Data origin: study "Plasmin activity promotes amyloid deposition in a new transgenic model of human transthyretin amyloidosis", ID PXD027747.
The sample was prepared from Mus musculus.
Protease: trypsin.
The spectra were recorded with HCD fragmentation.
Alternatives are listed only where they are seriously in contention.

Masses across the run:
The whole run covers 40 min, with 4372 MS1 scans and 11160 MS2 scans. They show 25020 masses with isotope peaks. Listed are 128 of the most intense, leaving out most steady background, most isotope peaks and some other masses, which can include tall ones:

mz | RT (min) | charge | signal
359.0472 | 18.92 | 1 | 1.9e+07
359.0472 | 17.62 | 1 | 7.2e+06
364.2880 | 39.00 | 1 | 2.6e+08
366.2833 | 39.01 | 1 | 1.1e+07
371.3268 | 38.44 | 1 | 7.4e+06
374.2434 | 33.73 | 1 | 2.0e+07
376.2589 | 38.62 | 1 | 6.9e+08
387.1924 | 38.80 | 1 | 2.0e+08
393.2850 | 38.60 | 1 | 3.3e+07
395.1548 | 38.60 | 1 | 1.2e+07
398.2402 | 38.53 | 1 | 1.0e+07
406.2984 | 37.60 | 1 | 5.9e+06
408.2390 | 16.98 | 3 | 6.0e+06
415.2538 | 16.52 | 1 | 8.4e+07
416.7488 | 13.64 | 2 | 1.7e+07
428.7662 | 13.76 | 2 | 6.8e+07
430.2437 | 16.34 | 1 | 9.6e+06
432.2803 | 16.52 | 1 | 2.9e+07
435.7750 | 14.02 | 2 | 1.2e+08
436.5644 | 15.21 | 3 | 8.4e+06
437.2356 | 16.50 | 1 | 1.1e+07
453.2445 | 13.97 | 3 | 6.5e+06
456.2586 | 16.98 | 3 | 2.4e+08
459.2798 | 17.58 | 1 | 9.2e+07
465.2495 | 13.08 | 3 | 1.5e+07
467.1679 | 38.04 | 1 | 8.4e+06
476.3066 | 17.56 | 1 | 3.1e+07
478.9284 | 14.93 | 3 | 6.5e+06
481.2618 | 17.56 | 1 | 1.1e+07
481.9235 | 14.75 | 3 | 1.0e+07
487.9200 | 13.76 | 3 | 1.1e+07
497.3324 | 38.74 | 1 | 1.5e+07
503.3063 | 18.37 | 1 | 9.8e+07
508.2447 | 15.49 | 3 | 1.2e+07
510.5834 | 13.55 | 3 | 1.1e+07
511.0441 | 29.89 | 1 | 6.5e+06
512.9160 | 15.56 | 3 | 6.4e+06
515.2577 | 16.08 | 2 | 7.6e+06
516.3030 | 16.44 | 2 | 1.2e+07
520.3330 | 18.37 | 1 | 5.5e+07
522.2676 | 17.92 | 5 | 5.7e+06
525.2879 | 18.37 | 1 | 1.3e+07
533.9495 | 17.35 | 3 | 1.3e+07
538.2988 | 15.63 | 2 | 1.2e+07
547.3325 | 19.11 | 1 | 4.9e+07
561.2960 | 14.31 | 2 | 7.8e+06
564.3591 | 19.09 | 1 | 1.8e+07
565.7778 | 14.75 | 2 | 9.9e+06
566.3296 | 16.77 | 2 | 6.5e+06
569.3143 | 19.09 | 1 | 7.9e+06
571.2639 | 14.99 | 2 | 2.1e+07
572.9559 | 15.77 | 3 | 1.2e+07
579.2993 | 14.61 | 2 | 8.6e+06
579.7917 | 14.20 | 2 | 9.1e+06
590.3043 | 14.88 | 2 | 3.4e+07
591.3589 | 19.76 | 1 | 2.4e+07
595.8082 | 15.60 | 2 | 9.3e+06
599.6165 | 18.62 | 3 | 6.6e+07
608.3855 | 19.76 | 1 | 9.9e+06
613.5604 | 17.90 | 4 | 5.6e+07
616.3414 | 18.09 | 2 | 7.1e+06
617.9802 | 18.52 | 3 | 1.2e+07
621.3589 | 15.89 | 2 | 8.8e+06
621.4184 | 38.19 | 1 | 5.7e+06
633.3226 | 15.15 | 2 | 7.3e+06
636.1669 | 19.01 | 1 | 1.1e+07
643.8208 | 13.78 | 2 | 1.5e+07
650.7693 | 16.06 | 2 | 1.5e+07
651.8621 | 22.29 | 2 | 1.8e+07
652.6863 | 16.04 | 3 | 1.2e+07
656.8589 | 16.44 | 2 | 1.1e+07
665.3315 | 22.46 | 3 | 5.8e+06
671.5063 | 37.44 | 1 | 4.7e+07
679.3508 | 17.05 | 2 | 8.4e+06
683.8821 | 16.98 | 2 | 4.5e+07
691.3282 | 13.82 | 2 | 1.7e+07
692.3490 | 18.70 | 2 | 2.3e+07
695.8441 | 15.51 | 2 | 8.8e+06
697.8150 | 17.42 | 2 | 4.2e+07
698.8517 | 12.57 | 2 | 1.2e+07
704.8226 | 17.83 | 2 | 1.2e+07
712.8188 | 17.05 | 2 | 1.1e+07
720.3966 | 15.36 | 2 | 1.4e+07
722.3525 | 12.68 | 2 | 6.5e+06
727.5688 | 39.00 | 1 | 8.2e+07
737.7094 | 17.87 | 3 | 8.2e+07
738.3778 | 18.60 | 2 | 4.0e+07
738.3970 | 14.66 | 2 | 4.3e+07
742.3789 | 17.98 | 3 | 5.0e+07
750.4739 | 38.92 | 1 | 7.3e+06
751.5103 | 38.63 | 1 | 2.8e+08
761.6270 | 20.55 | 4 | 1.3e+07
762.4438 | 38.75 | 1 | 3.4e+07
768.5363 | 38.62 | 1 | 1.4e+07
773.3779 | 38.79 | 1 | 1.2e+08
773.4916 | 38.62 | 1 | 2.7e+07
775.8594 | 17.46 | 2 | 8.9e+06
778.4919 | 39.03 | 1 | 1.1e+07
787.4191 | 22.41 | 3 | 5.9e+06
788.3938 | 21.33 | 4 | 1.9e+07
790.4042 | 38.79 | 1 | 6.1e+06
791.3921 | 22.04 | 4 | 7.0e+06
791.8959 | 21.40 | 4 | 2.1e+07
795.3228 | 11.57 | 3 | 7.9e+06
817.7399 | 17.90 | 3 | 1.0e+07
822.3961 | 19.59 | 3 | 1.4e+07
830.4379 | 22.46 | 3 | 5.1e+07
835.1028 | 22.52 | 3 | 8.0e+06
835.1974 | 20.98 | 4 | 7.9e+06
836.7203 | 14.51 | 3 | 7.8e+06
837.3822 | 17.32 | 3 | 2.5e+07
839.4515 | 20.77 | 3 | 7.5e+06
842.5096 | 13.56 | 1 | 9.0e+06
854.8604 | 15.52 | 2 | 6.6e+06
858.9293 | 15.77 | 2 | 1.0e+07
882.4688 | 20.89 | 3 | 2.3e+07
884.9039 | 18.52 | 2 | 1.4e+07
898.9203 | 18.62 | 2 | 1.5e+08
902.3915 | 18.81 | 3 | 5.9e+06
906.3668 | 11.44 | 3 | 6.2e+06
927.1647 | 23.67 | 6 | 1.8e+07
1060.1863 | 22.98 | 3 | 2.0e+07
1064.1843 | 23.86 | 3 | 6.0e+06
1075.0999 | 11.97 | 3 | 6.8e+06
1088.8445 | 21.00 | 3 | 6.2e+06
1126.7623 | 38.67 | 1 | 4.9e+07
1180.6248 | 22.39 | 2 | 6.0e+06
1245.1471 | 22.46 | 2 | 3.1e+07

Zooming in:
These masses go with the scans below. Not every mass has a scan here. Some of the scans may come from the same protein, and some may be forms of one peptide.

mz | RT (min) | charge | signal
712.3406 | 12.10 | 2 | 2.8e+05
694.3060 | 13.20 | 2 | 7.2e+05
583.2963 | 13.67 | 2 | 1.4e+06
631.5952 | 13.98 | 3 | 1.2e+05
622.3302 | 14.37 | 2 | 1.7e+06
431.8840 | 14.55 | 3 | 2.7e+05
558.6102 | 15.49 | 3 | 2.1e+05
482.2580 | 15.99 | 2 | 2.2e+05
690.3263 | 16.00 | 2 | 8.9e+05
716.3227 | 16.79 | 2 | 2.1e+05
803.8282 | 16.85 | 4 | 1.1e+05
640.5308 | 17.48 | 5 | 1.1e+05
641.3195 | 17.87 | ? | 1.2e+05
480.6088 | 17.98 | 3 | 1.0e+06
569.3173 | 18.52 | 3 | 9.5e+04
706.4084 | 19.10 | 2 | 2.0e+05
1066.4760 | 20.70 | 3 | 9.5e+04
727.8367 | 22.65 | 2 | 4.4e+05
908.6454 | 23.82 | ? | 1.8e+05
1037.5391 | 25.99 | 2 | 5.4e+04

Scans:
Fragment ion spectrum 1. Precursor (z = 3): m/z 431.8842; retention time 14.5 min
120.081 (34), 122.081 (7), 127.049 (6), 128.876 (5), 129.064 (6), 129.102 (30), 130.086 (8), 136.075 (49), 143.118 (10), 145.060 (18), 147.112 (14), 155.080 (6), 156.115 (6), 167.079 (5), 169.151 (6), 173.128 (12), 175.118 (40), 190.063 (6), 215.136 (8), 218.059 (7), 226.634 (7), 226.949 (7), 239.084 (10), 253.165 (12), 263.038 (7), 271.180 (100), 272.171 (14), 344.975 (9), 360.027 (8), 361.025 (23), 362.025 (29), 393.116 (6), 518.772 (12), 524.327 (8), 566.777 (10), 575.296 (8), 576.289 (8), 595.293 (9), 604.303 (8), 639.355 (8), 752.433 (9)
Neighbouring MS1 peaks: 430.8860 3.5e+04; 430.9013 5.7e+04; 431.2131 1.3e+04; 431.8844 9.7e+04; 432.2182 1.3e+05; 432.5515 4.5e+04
Sequences that fit:
* SGNCYLDIRPR	90%
Source protein: Fibrillin-1 (Fbn1, Q61554)
Explained peaks:
175.118: y1 +R
272.171: y2 +P
271.180: y4²⁺ +IR
575.296: y9²⁺
145.060: b2 +SG
524.327: y4-NH3
639.355: y5-NH3
752.433: y6-NH3
566.777: y9-NH3²⁺
595.293: y10-NH3²⁺
127.049: b2-H2O
190.063: internal-NC-CO
218.059: internal-NC
136.075: immonium Y

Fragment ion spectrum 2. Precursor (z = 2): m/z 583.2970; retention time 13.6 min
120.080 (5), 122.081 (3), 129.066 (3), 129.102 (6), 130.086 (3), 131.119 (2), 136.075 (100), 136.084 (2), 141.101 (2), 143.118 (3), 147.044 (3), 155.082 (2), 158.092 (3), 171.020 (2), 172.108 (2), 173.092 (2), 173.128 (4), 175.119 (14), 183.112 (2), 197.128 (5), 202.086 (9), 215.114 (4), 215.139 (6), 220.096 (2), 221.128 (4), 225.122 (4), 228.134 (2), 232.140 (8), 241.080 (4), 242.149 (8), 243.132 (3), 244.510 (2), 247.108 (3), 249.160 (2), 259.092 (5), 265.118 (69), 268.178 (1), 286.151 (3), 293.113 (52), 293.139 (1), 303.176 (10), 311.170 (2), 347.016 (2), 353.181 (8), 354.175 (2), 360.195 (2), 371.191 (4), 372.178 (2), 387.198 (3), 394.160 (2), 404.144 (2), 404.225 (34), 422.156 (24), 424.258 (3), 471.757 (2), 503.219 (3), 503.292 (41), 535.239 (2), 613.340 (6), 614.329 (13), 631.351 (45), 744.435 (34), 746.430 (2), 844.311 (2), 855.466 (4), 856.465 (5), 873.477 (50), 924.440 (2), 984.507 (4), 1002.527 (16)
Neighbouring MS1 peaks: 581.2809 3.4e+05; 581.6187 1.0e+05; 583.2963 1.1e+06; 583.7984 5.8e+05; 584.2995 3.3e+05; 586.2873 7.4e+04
Sequences that fit:
* YEELQVTAGR	99%
Source protein: Keratin, type II cytoskeletal 6A (Krt6a, P50446) (or a close relative), a common contaminant
Explained peaks:
175.119: y1 +R
232.140: y2 +G
303.176: y3 +A
404.225: y4 +T
503.292: y5 +V
631.351: y6 +Q
744.435: y7 +L
873.477: y8 +E
1002.527: y9 +E
293.113: b2 +YE
422.156: b3 +E
535.239: b4 +L
158.092: y1-NH3
215.114: y2-NH3
286.151: y3-NH3
387.198: y4-NH3
613.340: y6-H2O
614.329: y6-NH3
855.466: y8-H2O
984.507: y9-H2O
404.144: b3-H2O
265.118: a2
394.160: a3
129.066: internal-AG
155.082: internal-TA-H2O
173.092: internal-TA
215.139: internal-EL-CO
225.122: internal-EL-H2O
228.134: internal-QV
241.080: internal-EE-H2O
242.149: internal-LQ
243.132: internal-EL
259.092: internal-EE
353.181: internal-ELQ-H2O
371.191: internal-ELQ
372.178: internal-EEL
136.075: immonium Y

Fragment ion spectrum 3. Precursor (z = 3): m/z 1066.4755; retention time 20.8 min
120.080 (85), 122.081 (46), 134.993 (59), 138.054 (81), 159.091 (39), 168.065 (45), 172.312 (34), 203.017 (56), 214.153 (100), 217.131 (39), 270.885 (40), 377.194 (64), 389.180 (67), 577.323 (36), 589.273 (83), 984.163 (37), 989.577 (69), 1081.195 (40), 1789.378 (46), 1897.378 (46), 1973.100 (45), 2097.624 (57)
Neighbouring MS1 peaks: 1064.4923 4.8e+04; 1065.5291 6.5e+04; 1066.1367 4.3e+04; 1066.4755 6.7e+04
Sequences that fit:
* QICPFGSGIIVGPDDSAVDMDECKEPDVCR via the M+2 peak	60%
* something unlisted	40%
Source protein: Fibrillin-1 (Fbn1, Q61554), if the peptide is right
Explained peaks:
377.194: y3 +VCR
589.273: b5
214.153: a2
389.180: internal-PFGS
120.080: immonium F

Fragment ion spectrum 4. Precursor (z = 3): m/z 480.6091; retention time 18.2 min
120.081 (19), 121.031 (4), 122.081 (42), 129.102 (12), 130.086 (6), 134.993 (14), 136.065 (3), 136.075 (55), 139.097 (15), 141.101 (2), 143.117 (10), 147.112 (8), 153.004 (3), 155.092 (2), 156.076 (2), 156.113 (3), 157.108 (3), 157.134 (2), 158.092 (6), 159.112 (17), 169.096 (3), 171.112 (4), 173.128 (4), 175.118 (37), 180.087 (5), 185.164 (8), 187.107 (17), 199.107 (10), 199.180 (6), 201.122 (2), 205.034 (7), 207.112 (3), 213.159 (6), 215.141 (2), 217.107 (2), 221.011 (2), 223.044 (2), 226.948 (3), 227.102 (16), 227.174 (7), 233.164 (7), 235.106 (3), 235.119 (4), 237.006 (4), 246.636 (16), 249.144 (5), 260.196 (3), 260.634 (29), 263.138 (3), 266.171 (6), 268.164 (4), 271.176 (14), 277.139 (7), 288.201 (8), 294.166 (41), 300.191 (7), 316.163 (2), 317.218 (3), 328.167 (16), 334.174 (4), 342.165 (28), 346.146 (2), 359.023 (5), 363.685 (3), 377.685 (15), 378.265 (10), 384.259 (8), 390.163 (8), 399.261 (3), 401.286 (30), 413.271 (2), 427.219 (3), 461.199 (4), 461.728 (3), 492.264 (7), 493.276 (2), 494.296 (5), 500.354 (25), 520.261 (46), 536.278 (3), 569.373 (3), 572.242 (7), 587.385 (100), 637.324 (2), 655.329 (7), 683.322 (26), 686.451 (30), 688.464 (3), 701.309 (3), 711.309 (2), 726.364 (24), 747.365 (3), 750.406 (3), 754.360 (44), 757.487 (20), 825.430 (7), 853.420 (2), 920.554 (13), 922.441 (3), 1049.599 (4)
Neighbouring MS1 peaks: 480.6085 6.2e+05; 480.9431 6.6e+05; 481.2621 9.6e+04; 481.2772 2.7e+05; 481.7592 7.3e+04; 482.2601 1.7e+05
Sequences that fit:
* RHPEYAVSVLLR	99%
Source protein: Albumin (ALB, P02769, Bos taurus), a common contaminant
Explained peaks:
175.118: y1 +R
288.201: y2 +L
401.286: y3 +L
500.354: y4 +V
587.385: y5 +S
686.451: y6 +V
757.487: y7 +A
920.554: y8 +Y
1049.599: y9 +E
294.166: b2 +RH
520.261: b4 +PE
260.634: b4²⁺
683.322: b5 +Y
342.165: b5²⁺
754.360: b6 +A
377.685: b6²⁺
853.420: b7 +V
427.219: b7²⁺
157.108: y1-H2O
158.092: y1-NH3
271.176: y2-NH3
384.259: y3-NH3
569.373: y5-H2O
277.139: b2-NH3
187.107: b3-H2O²⁺
922.441: b8-H2O
461.728: b8-H2O²⁺
266.171: a2
492.264: a4
655.329: a5
726.364: a6
825.430: a7
143.117: internal-AV-CO
171.112: internal-AV
185.164: internal-VL-CO
199.107: internal-PE-CO
199.180: internal-LL-CO
207.112: internal-YA-CO
213.159: internal-VL
227.102: internal-PE
227.174: internal-LL
235.106: internal-YA
235.119: internal-HP
300.191: internal-SVL
334.174: internal-YAV
390.163: internal-PEY
399.261: internal-VSVL
413.271: internal-SVLL
461.199: internal-PEYA
136.075: immonium Y

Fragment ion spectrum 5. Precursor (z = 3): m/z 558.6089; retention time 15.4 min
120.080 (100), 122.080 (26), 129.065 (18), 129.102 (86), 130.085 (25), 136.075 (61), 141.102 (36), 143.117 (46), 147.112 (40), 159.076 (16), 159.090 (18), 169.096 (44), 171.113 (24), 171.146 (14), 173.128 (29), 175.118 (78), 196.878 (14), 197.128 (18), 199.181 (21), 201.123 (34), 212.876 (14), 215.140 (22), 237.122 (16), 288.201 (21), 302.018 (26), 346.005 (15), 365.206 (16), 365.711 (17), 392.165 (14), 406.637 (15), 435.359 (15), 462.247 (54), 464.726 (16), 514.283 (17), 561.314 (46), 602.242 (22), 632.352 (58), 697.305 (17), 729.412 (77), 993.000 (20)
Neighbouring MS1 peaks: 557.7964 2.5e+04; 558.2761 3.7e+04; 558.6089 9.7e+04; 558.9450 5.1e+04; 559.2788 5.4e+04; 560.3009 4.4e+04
Sequences that fit:
* AGDKDDITEPAVCALR	99%
Source protein: Junction plakoglobin (Jup, Q02257)
Explained peaks:
175.118: y1 +R
288.201: y2 +L
462.247: y4 +CA
561.314: y5 +V
632.352: y6 +A
729.412: y7 +P
365.206: y7²⁺
129.065: b2 +AG
602.242: b6
697.305: b7-H2O

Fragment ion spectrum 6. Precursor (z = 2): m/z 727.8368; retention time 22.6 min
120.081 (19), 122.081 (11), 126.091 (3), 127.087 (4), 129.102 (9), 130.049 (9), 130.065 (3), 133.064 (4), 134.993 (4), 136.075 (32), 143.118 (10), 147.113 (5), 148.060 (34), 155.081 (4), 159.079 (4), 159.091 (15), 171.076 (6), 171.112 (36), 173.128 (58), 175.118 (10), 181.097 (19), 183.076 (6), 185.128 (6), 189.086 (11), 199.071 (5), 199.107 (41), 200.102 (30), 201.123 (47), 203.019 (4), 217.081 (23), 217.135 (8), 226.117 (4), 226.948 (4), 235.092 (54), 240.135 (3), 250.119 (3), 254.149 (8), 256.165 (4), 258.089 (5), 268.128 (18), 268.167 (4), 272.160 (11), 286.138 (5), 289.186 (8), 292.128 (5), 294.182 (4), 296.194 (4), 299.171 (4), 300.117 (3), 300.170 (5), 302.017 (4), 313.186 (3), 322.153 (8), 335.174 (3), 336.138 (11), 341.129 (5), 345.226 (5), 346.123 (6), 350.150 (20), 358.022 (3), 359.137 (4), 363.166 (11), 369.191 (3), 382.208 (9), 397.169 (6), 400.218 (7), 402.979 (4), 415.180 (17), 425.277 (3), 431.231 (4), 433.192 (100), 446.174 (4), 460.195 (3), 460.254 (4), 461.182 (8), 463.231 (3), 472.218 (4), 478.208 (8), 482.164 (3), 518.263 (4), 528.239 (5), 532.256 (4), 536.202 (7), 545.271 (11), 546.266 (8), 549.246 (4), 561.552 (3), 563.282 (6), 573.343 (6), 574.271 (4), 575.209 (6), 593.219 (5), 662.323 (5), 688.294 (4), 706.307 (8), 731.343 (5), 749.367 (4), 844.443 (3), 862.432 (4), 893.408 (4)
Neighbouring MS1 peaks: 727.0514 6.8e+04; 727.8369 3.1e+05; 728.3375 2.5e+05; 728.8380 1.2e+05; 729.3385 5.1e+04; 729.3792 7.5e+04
Sequences that fit:
* SIAQYWLGCPTSE	99%
Source protein: Vitronectin (Vtn, P29788)
Explained peaks:
148.060: y1 +E
235.092: y2 +S
336.138: y3 +T
433.192: y4 +P
536.202: y5 +C
593.219: y6 +G
706.307: y7 +L
201.123: b2 +SI
272.160: b3 +A
400.218: b4 +Q
563.282: b5 +Y
749.367: b6 +W
130.049: y1-H2O
217.081: y2-H2O
415.180: y4-H2O
575.209: y6-H2O
688.294: y7-H2O
254.149: b3-H2O
382.208: b4-H2O
545.271: b5-H2O
731.343: b6-H2O
844.443: b7-H2O
173.128: a2
143.118: internal-LG-CO
171.076: internal-TS-H2O
171.112: internal-LG
181.097: internal-PT-H2O
185.128: internal-IA
189.086: internal-TS
199.107: internal-PT
200.102: internal-AQ
258.089: internal-GCP
268.128: internal-PTS-H2O
286.138: internal-PTS
292.128: internal-QY
300.170: internal-WL
313.186: internal-IAQ
322.153: internal-YW-CO
350.150: internal-YW
359.137: internal-GCPT
363.166: internal-AQY
463.231: internal-YWL
478.208: internal-QYW
549.246: internal-AQYW
136.075: immonium Y
159.091: immonium W

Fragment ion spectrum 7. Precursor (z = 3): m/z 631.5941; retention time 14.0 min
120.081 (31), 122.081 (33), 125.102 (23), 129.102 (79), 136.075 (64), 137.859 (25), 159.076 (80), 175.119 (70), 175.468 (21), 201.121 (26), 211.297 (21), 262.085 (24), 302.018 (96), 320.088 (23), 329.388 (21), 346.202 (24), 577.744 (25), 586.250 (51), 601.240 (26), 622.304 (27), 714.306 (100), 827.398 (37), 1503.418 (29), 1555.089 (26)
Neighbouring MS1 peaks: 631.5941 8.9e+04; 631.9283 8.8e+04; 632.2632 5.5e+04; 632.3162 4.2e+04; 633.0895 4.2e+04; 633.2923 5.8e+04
Sequences that fit:
* TGCTDINECEIGAHNCGR	90%
Source protein: Fibrillin-1 (Fbn1, Q61554)
Explained peaks:
175.119: y1 +R
586.250: y5
714.306: y7 +GA
827.398: y8 +I
159.076: b2 +TG
262.085: b3 +C
320.088: internal-CTD

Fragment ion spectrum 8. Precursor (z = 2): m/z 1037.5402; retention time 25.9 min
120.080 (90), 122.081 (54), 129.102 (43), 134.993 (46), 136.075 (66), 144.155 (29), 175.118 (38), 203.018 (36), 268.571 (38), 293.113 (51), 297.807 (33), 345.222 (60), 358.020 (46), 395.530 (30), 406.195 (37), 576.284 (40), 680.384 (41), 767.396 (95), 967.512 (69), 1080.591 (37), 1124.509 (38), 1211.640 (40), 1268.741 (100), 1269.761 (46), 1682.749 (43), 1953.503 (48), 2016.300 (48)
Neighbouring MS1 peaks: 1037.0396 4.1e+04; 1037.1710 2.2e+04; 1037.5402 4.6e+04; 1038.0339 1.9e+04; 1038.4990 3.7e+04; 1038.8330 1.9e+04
Sequences that fit:
* EYIVDLEMLTVSSIGTFR via the M+1 peak	90%
Source protein: EGF-containing fibulin-like extracellular matrix protein 1 (Efemp1, Q8BPB5)
Explained peaks:
175.118: y1 +R
680.384: y6
767.396: y7 +S
967.512: y9 +TV
1080.591: y10 +L
1211.640: y11 +M
293.113: b2 +EY
406.195: b3 +I
120.080: immonium F
136.075: immonium Y

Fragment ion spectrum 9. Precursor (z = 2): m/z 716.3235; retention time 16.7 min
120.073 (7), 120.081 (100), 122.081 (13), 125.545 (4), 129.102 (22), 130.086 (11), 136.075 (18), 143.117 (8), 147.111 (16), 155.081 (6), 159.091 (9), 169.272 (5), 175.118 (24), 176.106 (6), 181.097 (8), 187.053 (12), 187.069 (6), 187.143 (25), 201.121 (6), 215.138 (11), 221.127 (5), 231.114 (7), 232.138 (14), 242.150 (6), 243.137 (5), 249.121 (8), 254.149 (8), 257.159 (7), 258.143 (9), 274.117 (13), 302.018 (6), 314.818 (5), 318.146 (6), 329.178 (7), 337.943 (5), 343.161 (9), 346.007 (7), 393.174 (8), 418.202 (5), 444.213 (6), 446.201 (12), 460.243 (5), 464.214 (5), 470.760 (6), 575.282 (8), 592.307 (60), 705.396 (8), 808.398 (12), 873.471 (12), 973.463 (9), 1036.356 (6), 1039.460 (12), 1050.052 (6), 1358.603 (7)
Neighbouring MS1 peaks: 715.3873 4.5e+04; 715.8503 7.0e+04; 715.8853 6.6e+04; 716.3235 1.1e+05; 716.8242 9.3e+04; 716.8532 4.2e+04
Sequences that fit:
* GSFTCQCLPGYQK	90%
Source protein: EGF-containing fibulin-like extracellular matrix protein 1 (Efemp1, Q8BPB5)
Explained peaks:
147.111: y1 +K
592.307: y5
705.396: y6 +L
808.398: y7 +C
1039.460: y9 +CQ
393.174: b4
129.102: y1-H2O
130.086: y1-NH3
257.159: y2-H2O
258.143: y2-NH3
575.282: y5-NH3
274.117: b3-H2O
155.081: internal-PG
221.127: internal-FT-CO
249.121: internal-FT
446.201: internal-PGYQ
120.081: immonium F
136.075: immonium Y

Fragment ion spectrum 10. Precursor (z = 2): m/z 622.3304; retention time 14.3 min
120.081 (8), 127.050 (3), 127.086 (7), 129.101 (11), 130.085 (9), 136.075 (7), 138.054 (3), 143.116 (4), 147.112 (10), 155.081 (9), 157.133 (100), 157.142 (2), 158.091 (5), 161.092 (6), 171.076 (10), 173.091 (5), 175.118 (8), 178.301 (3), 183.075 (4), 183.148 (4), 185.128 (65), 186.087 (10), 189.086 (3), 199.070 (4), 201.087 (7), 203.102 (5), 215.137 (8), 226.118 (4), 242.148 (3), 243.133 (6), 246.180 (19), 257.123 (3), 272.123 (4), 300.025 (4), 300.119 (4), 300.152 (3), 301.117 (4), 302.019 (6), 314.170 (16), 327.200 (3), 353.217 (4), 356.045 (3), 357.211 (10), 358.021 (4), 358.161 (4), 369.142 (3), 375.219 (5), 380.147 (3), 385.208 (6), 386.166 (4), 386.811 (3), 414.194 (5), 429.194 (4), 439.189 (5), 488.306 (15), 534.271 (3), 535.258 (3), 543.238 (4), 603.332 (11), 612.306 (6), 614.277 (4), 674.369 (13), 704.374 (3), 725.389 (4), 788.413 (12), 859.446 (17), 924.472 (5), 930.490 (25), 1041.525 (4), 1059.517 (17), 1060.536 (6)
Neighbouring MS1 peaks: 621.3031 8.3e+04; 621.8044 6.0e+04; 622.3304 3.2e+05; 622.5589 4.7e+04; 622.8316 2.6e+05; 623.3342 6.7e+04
Sequences that fit:
* ALEAANADLEVK	95%
* ALEAANGELEVK	5%
Source protein: Keratin, type I cytoskeletal 13 (Krt13, P08730) (or a close relative), a common contaminant
Explained peaks, assuming the first:
147.112: y1 +K
246.180: y2 +V
375.219: y3 +E
488.306: y4 +L
603.332: y5 +D
674.369: y6 +A
788.413: y7 +N
859.446: y8 +A
930.490: y9 +A
1059.517: y10 +E
185.128: b2 +AL
314.170: b3 +E
385.208: b4 +A
129.101: y1-H2O
130.085: y1-NH3
357.211: y3-H2O
1041.525: y10-H2O
157.133: a2
158.091: internal-AN-CO
173.091: internal-EA-CO
183.075: internal-EA-H2O
186.087: internal-AN
201.087: internal-EA
215.137: internal-LE-CO
243.133: internal-LE
257.123: internal-AAN
272.123: internal-EAA
300.152: internal-ADL
358.161: internal-DLE
386.166: internal-EAAN
414.194: internal-NADL
429.194: internal-ADLE

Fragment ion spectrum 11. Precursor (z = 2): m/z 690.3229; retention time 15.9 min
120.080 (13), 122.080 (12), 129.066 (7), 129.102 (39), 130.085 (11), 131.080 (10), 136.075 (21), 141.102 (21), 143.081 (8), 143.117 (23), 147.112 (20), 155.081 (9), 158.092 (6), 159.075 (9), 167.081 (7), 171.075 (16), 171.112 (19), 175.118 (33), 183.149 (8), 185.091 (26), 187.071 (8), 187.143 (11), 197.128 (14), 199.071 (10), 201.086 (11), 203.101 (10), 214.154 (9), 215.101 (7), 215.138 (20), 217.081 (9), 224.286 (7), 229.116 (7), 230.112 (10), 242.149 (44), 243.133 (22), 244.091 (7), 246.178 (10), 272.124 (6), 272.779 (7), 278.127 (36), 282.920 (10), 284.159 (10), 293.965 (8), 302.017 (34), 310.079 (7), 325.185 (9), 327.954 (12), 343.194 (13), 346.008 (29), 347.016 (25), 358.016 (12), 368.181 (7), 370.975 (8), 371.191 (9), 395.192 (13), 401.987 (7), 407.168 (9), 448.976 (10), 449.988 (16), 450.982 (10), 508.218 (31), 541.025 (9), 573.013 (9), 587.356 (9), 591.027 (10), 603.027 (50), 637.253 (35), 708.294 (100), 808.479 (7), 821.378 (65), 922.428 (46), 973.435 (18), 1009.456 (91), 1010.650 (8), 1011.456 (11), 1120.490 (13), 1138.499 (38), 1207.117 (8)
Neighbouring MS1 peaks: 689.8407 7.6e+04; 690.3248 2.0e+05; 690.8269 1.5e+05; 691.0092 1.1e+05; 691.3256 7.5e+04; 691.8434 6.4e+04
Sequences that fit:
* AGLESTLAETECR	90%
Source protein: Keratin, type I cytoskeletal 13 (Krt13, P08730) (or a close relative), a common contaminant
Explained peaks:
175.118: y1 +R
278.127: y2 +C
407.168: y3 +E
508.218: y4 +T
637.253: y5 +E
708.294: y6 +A
821.378: y7 +L
922.428: y8 +T
1009.456: y9 +S
1138.499: y10 +E
129.066: b2 +AG
242.149: b3 +L
371.191: b4 +E
158.092: y1-NH3
1120.490: y10-H2O
214.154: a3
343.194: a4
143.117: internal-GL-CO
171.112: internal-GL
187.143: internal-TL-CO
197.128: internal-TL-H2O
199.071: internal-ES-H2O
201.086: internal-AE
215.138: internal-TL
217.081: internal-ES
243.133: internal-LE

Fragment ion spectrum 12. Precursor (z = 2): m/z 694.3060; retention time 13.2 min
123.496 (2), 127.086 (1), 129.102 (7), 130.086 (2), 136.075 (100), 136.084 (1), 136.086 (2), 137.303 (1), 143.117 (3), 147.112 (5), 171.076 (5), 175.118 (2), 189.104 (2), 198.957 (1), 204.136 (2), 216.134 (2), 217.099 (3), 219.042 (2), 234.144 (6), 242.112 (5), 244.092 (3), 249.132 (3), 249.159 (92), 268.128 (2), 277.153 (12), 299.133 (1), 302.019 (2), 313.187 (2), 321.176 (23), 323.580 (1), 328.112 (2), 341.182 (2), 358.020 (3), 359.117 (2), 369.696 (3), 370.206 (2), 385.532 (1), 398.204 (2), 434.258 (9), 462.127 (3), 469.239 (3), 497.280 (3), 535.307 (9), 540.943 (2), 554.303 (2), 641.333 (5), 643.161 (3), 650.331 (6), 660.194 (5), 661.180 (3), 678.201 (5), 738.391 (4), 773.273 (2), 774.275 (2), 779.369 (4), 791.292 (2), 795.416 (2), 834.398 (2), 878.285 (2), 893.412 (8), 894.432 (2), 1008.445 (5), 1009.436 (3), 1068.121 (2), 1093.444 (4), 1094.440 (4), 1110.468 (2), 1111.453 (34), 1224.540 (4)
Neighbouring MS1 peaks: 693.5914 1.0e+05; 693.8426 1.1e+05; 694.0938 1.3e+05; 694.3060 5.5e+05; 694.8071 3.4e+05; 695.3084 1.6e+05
Sequences that fit:
* YICDNQ[Deamidated]DTISSK	80%
* YICDN[Deamidated]QDTISSK	15%
Source protein: Albumin (ALB, P02769, Bos taurus), a common contaminant
Explained peaks, assuming the first:
147.112: y1 +K
234.144: y2 +S
321.176: y3 +S
434.258: y4 +I
535.307: y5 +T
650.331: y6 +D
779.369: y7 +Q[Deamidated]
893.412: y8 +N
1008.445: y9 +D
1111.453: y10 +C
1224.540: y11 +I
277.153: b2 +YI
129.102: y1-H2O
130.086: y1-NH3
216.134: y2-H2O
1093.444: y10-H2O
249.159: a2
189.104: internal-IC-CO
217.099: internal-IC
219.042: internal-CD
244.092: internal-NQ[Deamidated]
359.117: internal-DNQ[Deamidated]
462.127: internal-CDNQ[Deamidated]
136.075: immonium Y
1094.440: y10-H2O isotope

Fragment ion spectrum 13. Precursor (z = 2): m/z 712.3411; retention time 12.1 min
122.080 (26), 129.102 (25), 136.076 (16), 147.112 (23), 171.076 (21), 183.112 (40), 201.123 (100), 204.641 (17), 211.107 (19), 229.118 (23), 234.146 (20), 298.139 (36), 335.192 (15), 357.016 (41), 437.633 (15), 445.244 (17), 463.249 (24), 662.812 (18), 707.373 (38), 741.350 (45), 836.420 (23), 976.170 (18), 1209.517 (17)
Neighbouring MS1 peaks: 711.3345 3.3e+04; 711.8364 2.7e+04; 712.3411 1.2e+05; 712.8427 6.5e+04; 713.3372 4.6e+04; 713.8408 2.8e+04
Sequences that fit:
* EVSSNAEMIQTSK	99%
Source protein: Keratin, type I cytoskeletal 13 (Krt13, P08730) (or a close relative), a common contaminant
Explained peaks:
147.112: y1 +K
234.146: y2 +S
335.192: y3 +T
463.249: y4 +Q
707.373: y6 +MI
836.420: y7 +E
229.118: b2 +EV
129.102: y1-H2O
445.244: y4-H2O
211.107: b2-H2O
298.139: b3-H2O
201.123: a2

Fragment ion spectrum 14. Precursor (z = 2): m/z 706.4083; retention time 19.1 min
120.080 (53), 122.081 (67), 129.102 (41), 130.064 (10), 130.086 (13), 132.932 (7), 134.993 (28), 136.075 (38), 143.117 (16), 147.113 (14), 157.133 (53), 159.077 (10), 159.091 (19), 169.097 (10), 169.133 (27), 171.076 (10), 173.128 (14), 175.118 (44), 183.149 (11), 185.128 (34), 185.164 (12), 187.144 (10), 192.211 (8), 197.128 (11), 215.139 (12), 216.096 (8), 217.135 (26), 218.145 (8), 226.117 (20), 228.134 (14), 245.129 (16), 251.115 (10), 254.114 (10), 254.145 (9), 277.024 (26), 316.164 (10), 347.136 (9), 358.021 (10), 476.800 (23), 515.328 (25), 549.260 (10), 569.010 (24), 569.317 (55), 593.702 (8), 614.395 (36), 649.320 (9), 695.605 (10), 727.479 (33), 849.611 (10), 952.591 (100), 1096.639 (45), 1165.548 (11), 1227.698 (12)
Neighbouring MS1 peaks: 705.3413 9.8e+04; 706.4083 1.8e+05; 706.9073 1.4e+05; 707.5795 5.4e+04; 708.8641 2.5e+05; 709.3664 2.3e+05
Sequences that fit:
* ALMGSPQLVAAVVR	99%
Source protein: Junction plakoglobin (Jup, Q02257)
Explained peaks:
175.118: y1 +R
515.328: y5
614.395: y6 +V
727.479: y7 +L
952.591: y9 +PQ
476.800: y9²⁺
1096.639: y11 +GS
185.128: b2 +AL
316.164: b3 +M
157.133: a2

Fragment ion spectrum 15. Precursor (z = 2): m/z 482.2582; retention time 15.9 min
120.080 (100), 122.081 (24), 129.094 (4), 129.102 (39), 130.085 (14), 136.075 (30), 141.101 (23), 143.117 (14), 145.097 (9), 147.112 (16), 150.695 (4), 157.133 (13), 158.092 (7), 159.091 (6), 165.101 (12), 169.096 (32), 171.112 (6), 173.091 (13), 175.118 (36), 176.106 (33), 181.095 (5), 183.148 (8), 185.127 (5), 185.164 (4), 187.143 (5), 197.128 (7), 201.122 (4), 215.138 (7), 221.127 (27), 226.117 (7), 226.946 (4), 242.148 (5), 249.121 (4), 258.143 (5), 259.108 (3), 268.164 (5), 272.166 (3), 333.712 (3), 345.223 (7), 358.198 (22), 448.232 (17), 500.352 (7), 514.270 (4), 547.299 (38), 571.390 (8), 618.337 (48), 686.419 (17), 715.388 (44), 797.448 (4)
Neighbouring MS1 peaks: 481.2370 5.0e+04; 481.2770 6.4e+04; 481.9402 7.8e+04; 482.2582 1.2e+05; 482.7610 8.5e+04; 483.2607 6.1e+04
Sequences that fit:
* FTPAVCGLR	99%
Source protein: Isoform 2 of Latent-transforming growth factor beta-binding protein 4 (Ltbp4, Q8K4G1-2) (or a close relative)
Explained peaks:
175.118: y1 +R
345.223: y3 +GL
448.232: y4 +C
547.299: y5 +V
618.337: y6 +A
715.388: y7 +P
358.198: y7²⁺
249.121: b2 +FT
158.092: y1-NH3
221.127: a2
141.101: internal-PA-CO
143.117: internal-AV-CO
169.096: internal-PA
171.112: internal-AV
268.164: internal-PAV
120.080: immonium F

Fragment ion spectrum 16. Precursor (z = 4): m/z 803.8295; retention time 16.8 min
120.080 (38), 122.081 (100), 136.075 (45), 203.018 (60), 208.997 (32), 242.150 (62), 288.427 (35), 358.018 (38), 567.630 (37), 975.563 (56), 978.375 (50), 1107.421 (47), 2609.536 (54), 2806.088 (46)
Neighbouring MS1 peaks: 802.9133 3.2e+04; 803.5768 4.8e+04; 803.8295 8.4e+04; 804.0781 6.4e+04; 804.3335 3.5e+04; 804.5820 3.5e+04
Sequences that fit:
* IQCAAGYEQSEHNVCQDIDECTSGTHNCR via the M+1 peak	55%
* something unlisted	45%
Source protein: EGF-containing fibulin-like extracellular matrix protein 1 (Efemp1, Q8BPB5), if the peptide is right
Explained peaks:
978.375: y9
1107.421: y10 +E
242.150: b2 +IQ
136.075: immonium Y

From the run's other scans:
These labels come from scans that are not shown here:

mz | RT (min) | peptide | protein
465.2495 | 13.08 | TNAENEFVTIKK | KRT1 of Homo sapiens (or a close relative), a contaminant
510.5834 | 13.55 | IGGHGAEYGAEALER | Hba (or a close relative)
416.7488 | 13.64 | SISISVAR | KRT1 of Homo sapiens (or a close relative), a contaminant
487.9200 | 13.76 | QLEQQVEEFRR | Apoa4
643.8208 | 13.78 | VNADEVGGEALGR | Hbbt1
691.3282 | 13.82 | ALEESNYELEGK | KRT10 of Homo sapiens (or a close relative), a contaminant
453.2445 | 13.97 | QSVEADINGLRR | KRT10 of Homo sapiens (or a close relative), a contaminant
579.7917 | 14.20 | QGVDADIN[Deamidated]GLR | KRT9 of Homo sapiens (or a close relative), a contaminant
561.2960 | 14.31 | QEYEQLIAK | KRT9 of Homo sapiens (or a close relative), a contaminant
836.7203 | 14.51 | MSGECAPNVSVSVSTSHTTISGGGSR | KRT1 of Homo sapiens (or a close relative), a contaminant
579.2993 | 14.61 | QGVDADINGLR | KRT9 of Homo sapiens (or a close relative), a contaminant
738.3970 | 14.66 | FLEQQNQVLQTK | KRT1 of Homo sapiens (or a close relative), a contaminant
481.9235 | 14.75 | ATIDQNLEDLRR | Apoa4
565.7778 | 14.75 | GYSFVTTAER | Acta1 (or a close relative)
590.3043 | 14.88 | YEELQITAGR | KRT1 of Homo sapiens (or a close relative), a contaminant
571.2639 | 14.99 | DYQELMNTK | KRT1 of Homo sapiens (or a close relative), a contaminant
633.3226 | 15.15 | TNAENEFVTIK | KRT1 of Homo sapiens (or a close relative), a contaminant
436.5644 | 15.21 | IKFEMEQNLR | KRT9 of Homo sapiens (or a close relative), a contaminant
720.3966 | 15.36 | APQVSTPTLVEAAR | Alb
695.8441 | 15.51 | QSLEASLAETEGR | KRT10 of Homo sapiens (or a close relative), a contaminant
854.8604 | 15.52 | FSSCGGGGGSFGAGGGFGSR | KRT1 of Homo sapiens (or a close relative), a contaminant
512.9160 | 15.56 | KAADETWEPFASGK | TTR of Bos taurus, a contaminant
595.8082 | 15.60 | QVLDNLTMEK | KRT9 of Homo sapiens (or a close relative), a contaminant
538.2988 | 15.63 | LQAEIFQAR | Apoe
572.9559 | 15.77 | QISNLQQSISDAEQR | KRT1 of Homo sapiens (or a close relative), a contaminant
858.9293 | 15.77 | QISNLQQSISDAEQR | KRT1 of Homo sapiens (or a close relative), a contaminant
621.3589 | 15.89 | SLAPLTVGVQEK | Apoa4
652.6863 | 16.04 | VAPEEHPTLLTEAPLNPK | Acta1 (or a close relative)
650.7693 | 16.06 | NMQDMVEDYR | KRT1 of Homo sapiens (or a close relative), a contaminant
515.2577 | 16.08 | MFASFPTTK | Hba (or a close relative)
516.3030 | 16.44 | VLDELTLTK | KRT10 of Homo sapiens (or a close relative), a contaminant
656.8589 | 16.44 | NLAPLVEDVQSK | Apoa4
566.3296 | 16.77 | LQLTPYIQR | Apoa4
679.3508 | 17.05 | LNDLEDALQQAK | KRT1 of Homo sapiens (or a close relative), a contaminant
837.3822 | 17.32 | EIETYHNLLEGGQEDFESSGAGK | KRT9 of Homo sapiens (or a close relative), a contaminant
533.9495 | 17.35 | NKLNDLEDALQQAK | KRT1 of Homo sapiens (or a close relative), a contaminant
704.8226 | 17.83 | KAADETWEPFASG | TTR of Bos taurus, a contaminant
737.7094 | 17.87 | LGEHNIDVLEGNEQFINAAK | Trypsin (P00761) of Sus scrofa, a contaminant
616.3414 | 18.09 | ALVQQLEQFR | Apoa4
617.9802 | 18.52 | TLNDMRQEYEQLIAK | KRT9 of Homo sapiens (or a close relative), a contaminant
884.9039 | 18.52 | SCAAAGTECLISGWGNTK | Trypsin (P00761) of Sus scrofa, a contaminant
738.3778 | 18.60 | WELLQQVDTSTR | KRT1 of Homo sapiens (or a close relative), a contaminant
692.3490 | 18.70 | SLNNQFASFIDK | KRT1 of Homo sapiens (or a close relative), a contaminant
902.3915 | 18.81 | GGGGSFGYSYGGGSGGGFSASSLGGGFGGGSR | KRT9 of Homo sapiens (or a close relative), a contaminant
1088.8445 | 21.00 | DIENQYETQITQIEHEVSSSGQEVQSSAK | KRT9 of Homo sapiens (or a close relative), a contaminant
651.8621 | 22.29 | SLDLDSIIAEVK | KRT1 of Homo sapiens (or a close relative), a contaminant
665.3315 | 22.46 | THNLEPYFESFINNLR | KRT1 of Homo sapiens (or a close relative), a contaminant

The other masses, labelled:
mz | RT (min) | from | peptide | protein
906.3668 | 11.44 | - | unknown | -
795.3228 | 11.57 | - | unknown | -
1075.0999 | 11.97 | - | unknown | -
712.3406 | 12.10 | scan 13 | EVSSNAEMIQTSK | Krt13 (or a close relative), a contaminant
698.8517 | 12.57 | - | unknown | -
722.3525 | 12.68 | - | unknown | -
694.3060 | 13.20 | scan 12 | YICDNQ[Deamidated]DTISSK (site uncertain) | ALB of Bos taurus, a contaminant
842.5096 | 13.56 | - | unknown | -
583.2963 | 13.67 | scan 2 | YEELQVTAGR | Krt6a (or a close relative), a contaminant
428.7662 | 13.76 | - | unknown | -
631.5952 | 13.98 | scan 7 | TGCTDINECEIGAHNCGR | Fbn1
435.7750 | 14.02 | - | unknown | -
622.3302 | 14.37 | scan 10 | ALEAANADLEVK | Krt13 (or a close relative), a contaminant
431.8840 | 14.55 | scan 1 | SGNCYLDIRPR | Fbn1
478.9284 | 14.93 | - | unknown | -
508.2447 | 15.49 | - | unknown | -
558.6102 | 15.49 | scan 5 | AGDKDDITEPAVCALR | Jup
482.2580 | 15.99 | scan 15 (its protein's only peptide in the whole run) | FTPAVCGLR | Ltbp4 (or a close relative) (rests on one peptide)
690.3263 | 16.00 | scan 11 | AGLESTLAETECR | Krt13 (or a close relative), a contaminant
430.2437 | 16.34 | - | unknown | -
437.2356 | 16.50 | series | probably an ethoxylated polymer, in a series with steps of C2H4O | -
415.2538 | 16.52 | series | probably an ethoxylated polymer, in a series with steps of C2H4O | -
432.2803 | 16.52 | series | probably an ethoxylated polymer, in a series with steps of C2H4O | -
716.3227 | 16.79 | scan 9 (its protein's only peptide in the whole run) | GSFTCQCLPGYQK | Efemp1 (rests on one peptide)
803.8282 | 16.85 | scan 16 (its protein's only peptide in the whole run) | IQCAAGYEQSEHNVCQDIDECTSGTHNCR via the M+1 peak (uncertain) | Efemp1, if the peptide is right (rests on one peptide)
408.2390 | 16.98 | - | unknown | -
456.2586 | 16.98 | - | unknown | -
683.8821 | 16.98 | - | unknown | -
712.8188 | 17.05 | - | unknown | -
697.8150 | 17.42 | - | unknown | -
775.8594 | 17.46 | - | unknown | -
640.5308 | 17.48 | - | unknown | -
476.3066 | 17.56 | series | probably an ethoxylated polymer, in a series with steps of C2H4O | -
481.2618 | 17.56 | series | probably an ethoxylated polymer, in a series with steps of C2H4O | -
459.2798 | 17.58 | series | probably an ethoxylated polymer, in a series with steps of C2H4O | -
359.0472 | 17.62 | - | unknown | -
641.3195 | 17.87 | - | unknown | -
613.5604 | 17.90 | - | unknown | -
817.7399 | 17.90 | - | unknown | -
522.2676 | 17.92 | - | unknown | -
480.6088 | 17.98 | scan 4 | RHPEYAVSVLLR | ALB of Bos taurus, a contaminant
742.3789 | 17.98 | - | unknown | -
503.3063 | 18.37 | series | probably an ethoxylated polymer, in a series with steps of C2H4O | -
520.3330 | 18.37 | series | probably an ethoxylated polymer, in a series with steps of C2H4O | -
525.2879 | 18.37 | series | probably an ethoxylated polymer, in a series with steps of C2H4O | -
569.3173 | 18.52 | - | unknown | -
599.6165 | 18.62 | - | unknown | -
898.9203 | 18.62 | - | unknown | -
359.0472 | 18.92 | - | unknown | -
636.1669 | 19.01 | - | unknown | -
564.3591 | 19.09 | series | probably an ethoxylated polymer, in a series with steps of C2H4O | -
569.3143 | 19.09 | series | probably an ethoxylated polymer, in a series with steps of C2H4O | -
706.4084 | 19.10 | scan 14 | ALMGSPQLVAAVVR | Jup
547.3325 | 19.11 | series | probably an ethoxylated polymer, in a series with steps of C2H4O | -
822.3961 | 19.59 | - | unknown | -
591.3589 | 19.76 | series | probably an ethoxylated polymer, in a series with steps of C2H4O | -
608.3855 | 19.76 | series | probably an ethoxylated polymer, in a series with steps of C2H4O | -
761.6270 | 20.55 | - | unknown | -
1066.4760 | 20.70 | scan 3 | QICPFGSGIIVGPDDSAVDMDECKEPDVCR via the M+2 peak (uncertain) | Fbn1, if the peptide is right
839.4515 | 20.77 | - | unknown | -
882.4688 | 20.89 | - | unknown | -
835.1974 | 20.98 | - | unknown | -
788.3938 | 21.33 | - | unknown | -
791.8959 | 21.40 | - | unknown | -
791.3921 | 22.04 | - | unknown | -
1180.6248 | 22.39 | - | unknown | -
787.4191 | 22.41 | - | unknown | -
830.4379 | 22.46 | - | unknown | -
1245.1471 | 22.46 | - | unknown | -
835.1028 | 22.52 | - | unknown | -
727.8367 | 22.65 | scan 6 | SIAQYWLGCPTSE | Vtn
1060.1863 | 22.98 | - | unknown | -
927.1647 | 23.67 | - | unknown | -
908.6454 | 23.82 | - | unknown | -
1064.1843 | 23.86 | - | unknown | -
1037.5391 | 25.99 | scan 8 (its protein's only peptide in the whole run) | EYIVDLEMLTVSSIGTFR via the M+1 peak | Efemp1 (rests on one peptide)
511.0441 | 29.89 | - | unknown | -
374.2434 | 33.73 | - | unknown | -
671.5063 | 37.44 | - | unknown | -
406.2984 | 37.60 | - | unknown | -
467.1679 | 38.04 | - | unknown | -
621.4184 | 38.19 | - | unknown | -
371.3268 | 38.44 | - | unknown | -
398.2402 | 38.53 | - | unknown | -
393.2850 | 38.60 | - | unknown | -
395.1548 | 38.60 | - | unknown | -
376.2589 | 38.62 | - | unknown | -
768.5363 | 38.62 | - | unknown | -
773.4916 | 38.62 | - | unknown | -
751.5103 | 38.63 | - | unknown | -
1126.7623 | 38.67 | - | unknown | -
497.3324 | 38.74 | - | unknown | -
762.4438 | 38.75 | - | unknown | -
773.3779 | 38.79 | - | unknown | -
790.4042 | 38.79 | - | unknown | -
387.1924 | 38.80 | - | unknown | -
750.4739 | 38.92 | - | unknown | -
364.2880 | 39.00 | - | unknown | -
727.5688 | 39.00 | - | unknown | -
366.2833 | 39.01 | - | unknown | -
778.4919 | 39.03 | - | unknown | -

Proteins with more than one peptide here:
- Scans 1 and 7: 2 peptides of Fibrillin-1 (Fbn1, Q61554). These scans cover residues 1320-1337 and 1533-1543 of its 2873 residues. Scan 3 may belong here too.
- Scans 4 and 12: 2 peptides of Albumin (ALB, P02769, Bos taurus), a common contaminant. These scans cover residues 286-297 and 360-371 of its 607 residues.
- Scans 5 and 14: 2 peptides of Junction plakoglobin (Jup, Q02257). These scans cover residues 178-191 and 445-460 of its 745 residues.
- Scans 8 and 9: 2 peptides of EGF-containing fibulin-like extracellular matrix protein 1 (Efemp1, Q8BPB5). These scans cover residues 195-207 and 460-477 of its 493 residues. Scan 16 may belong here too.
- Scans 10, 11 and 13: 3 peptides of Keratin, type I cytoskeletal 13 (Krt13, P08730), a common contaminant. These scans cover residues 116-127, 298-310 and 335-347 of its 437 residues.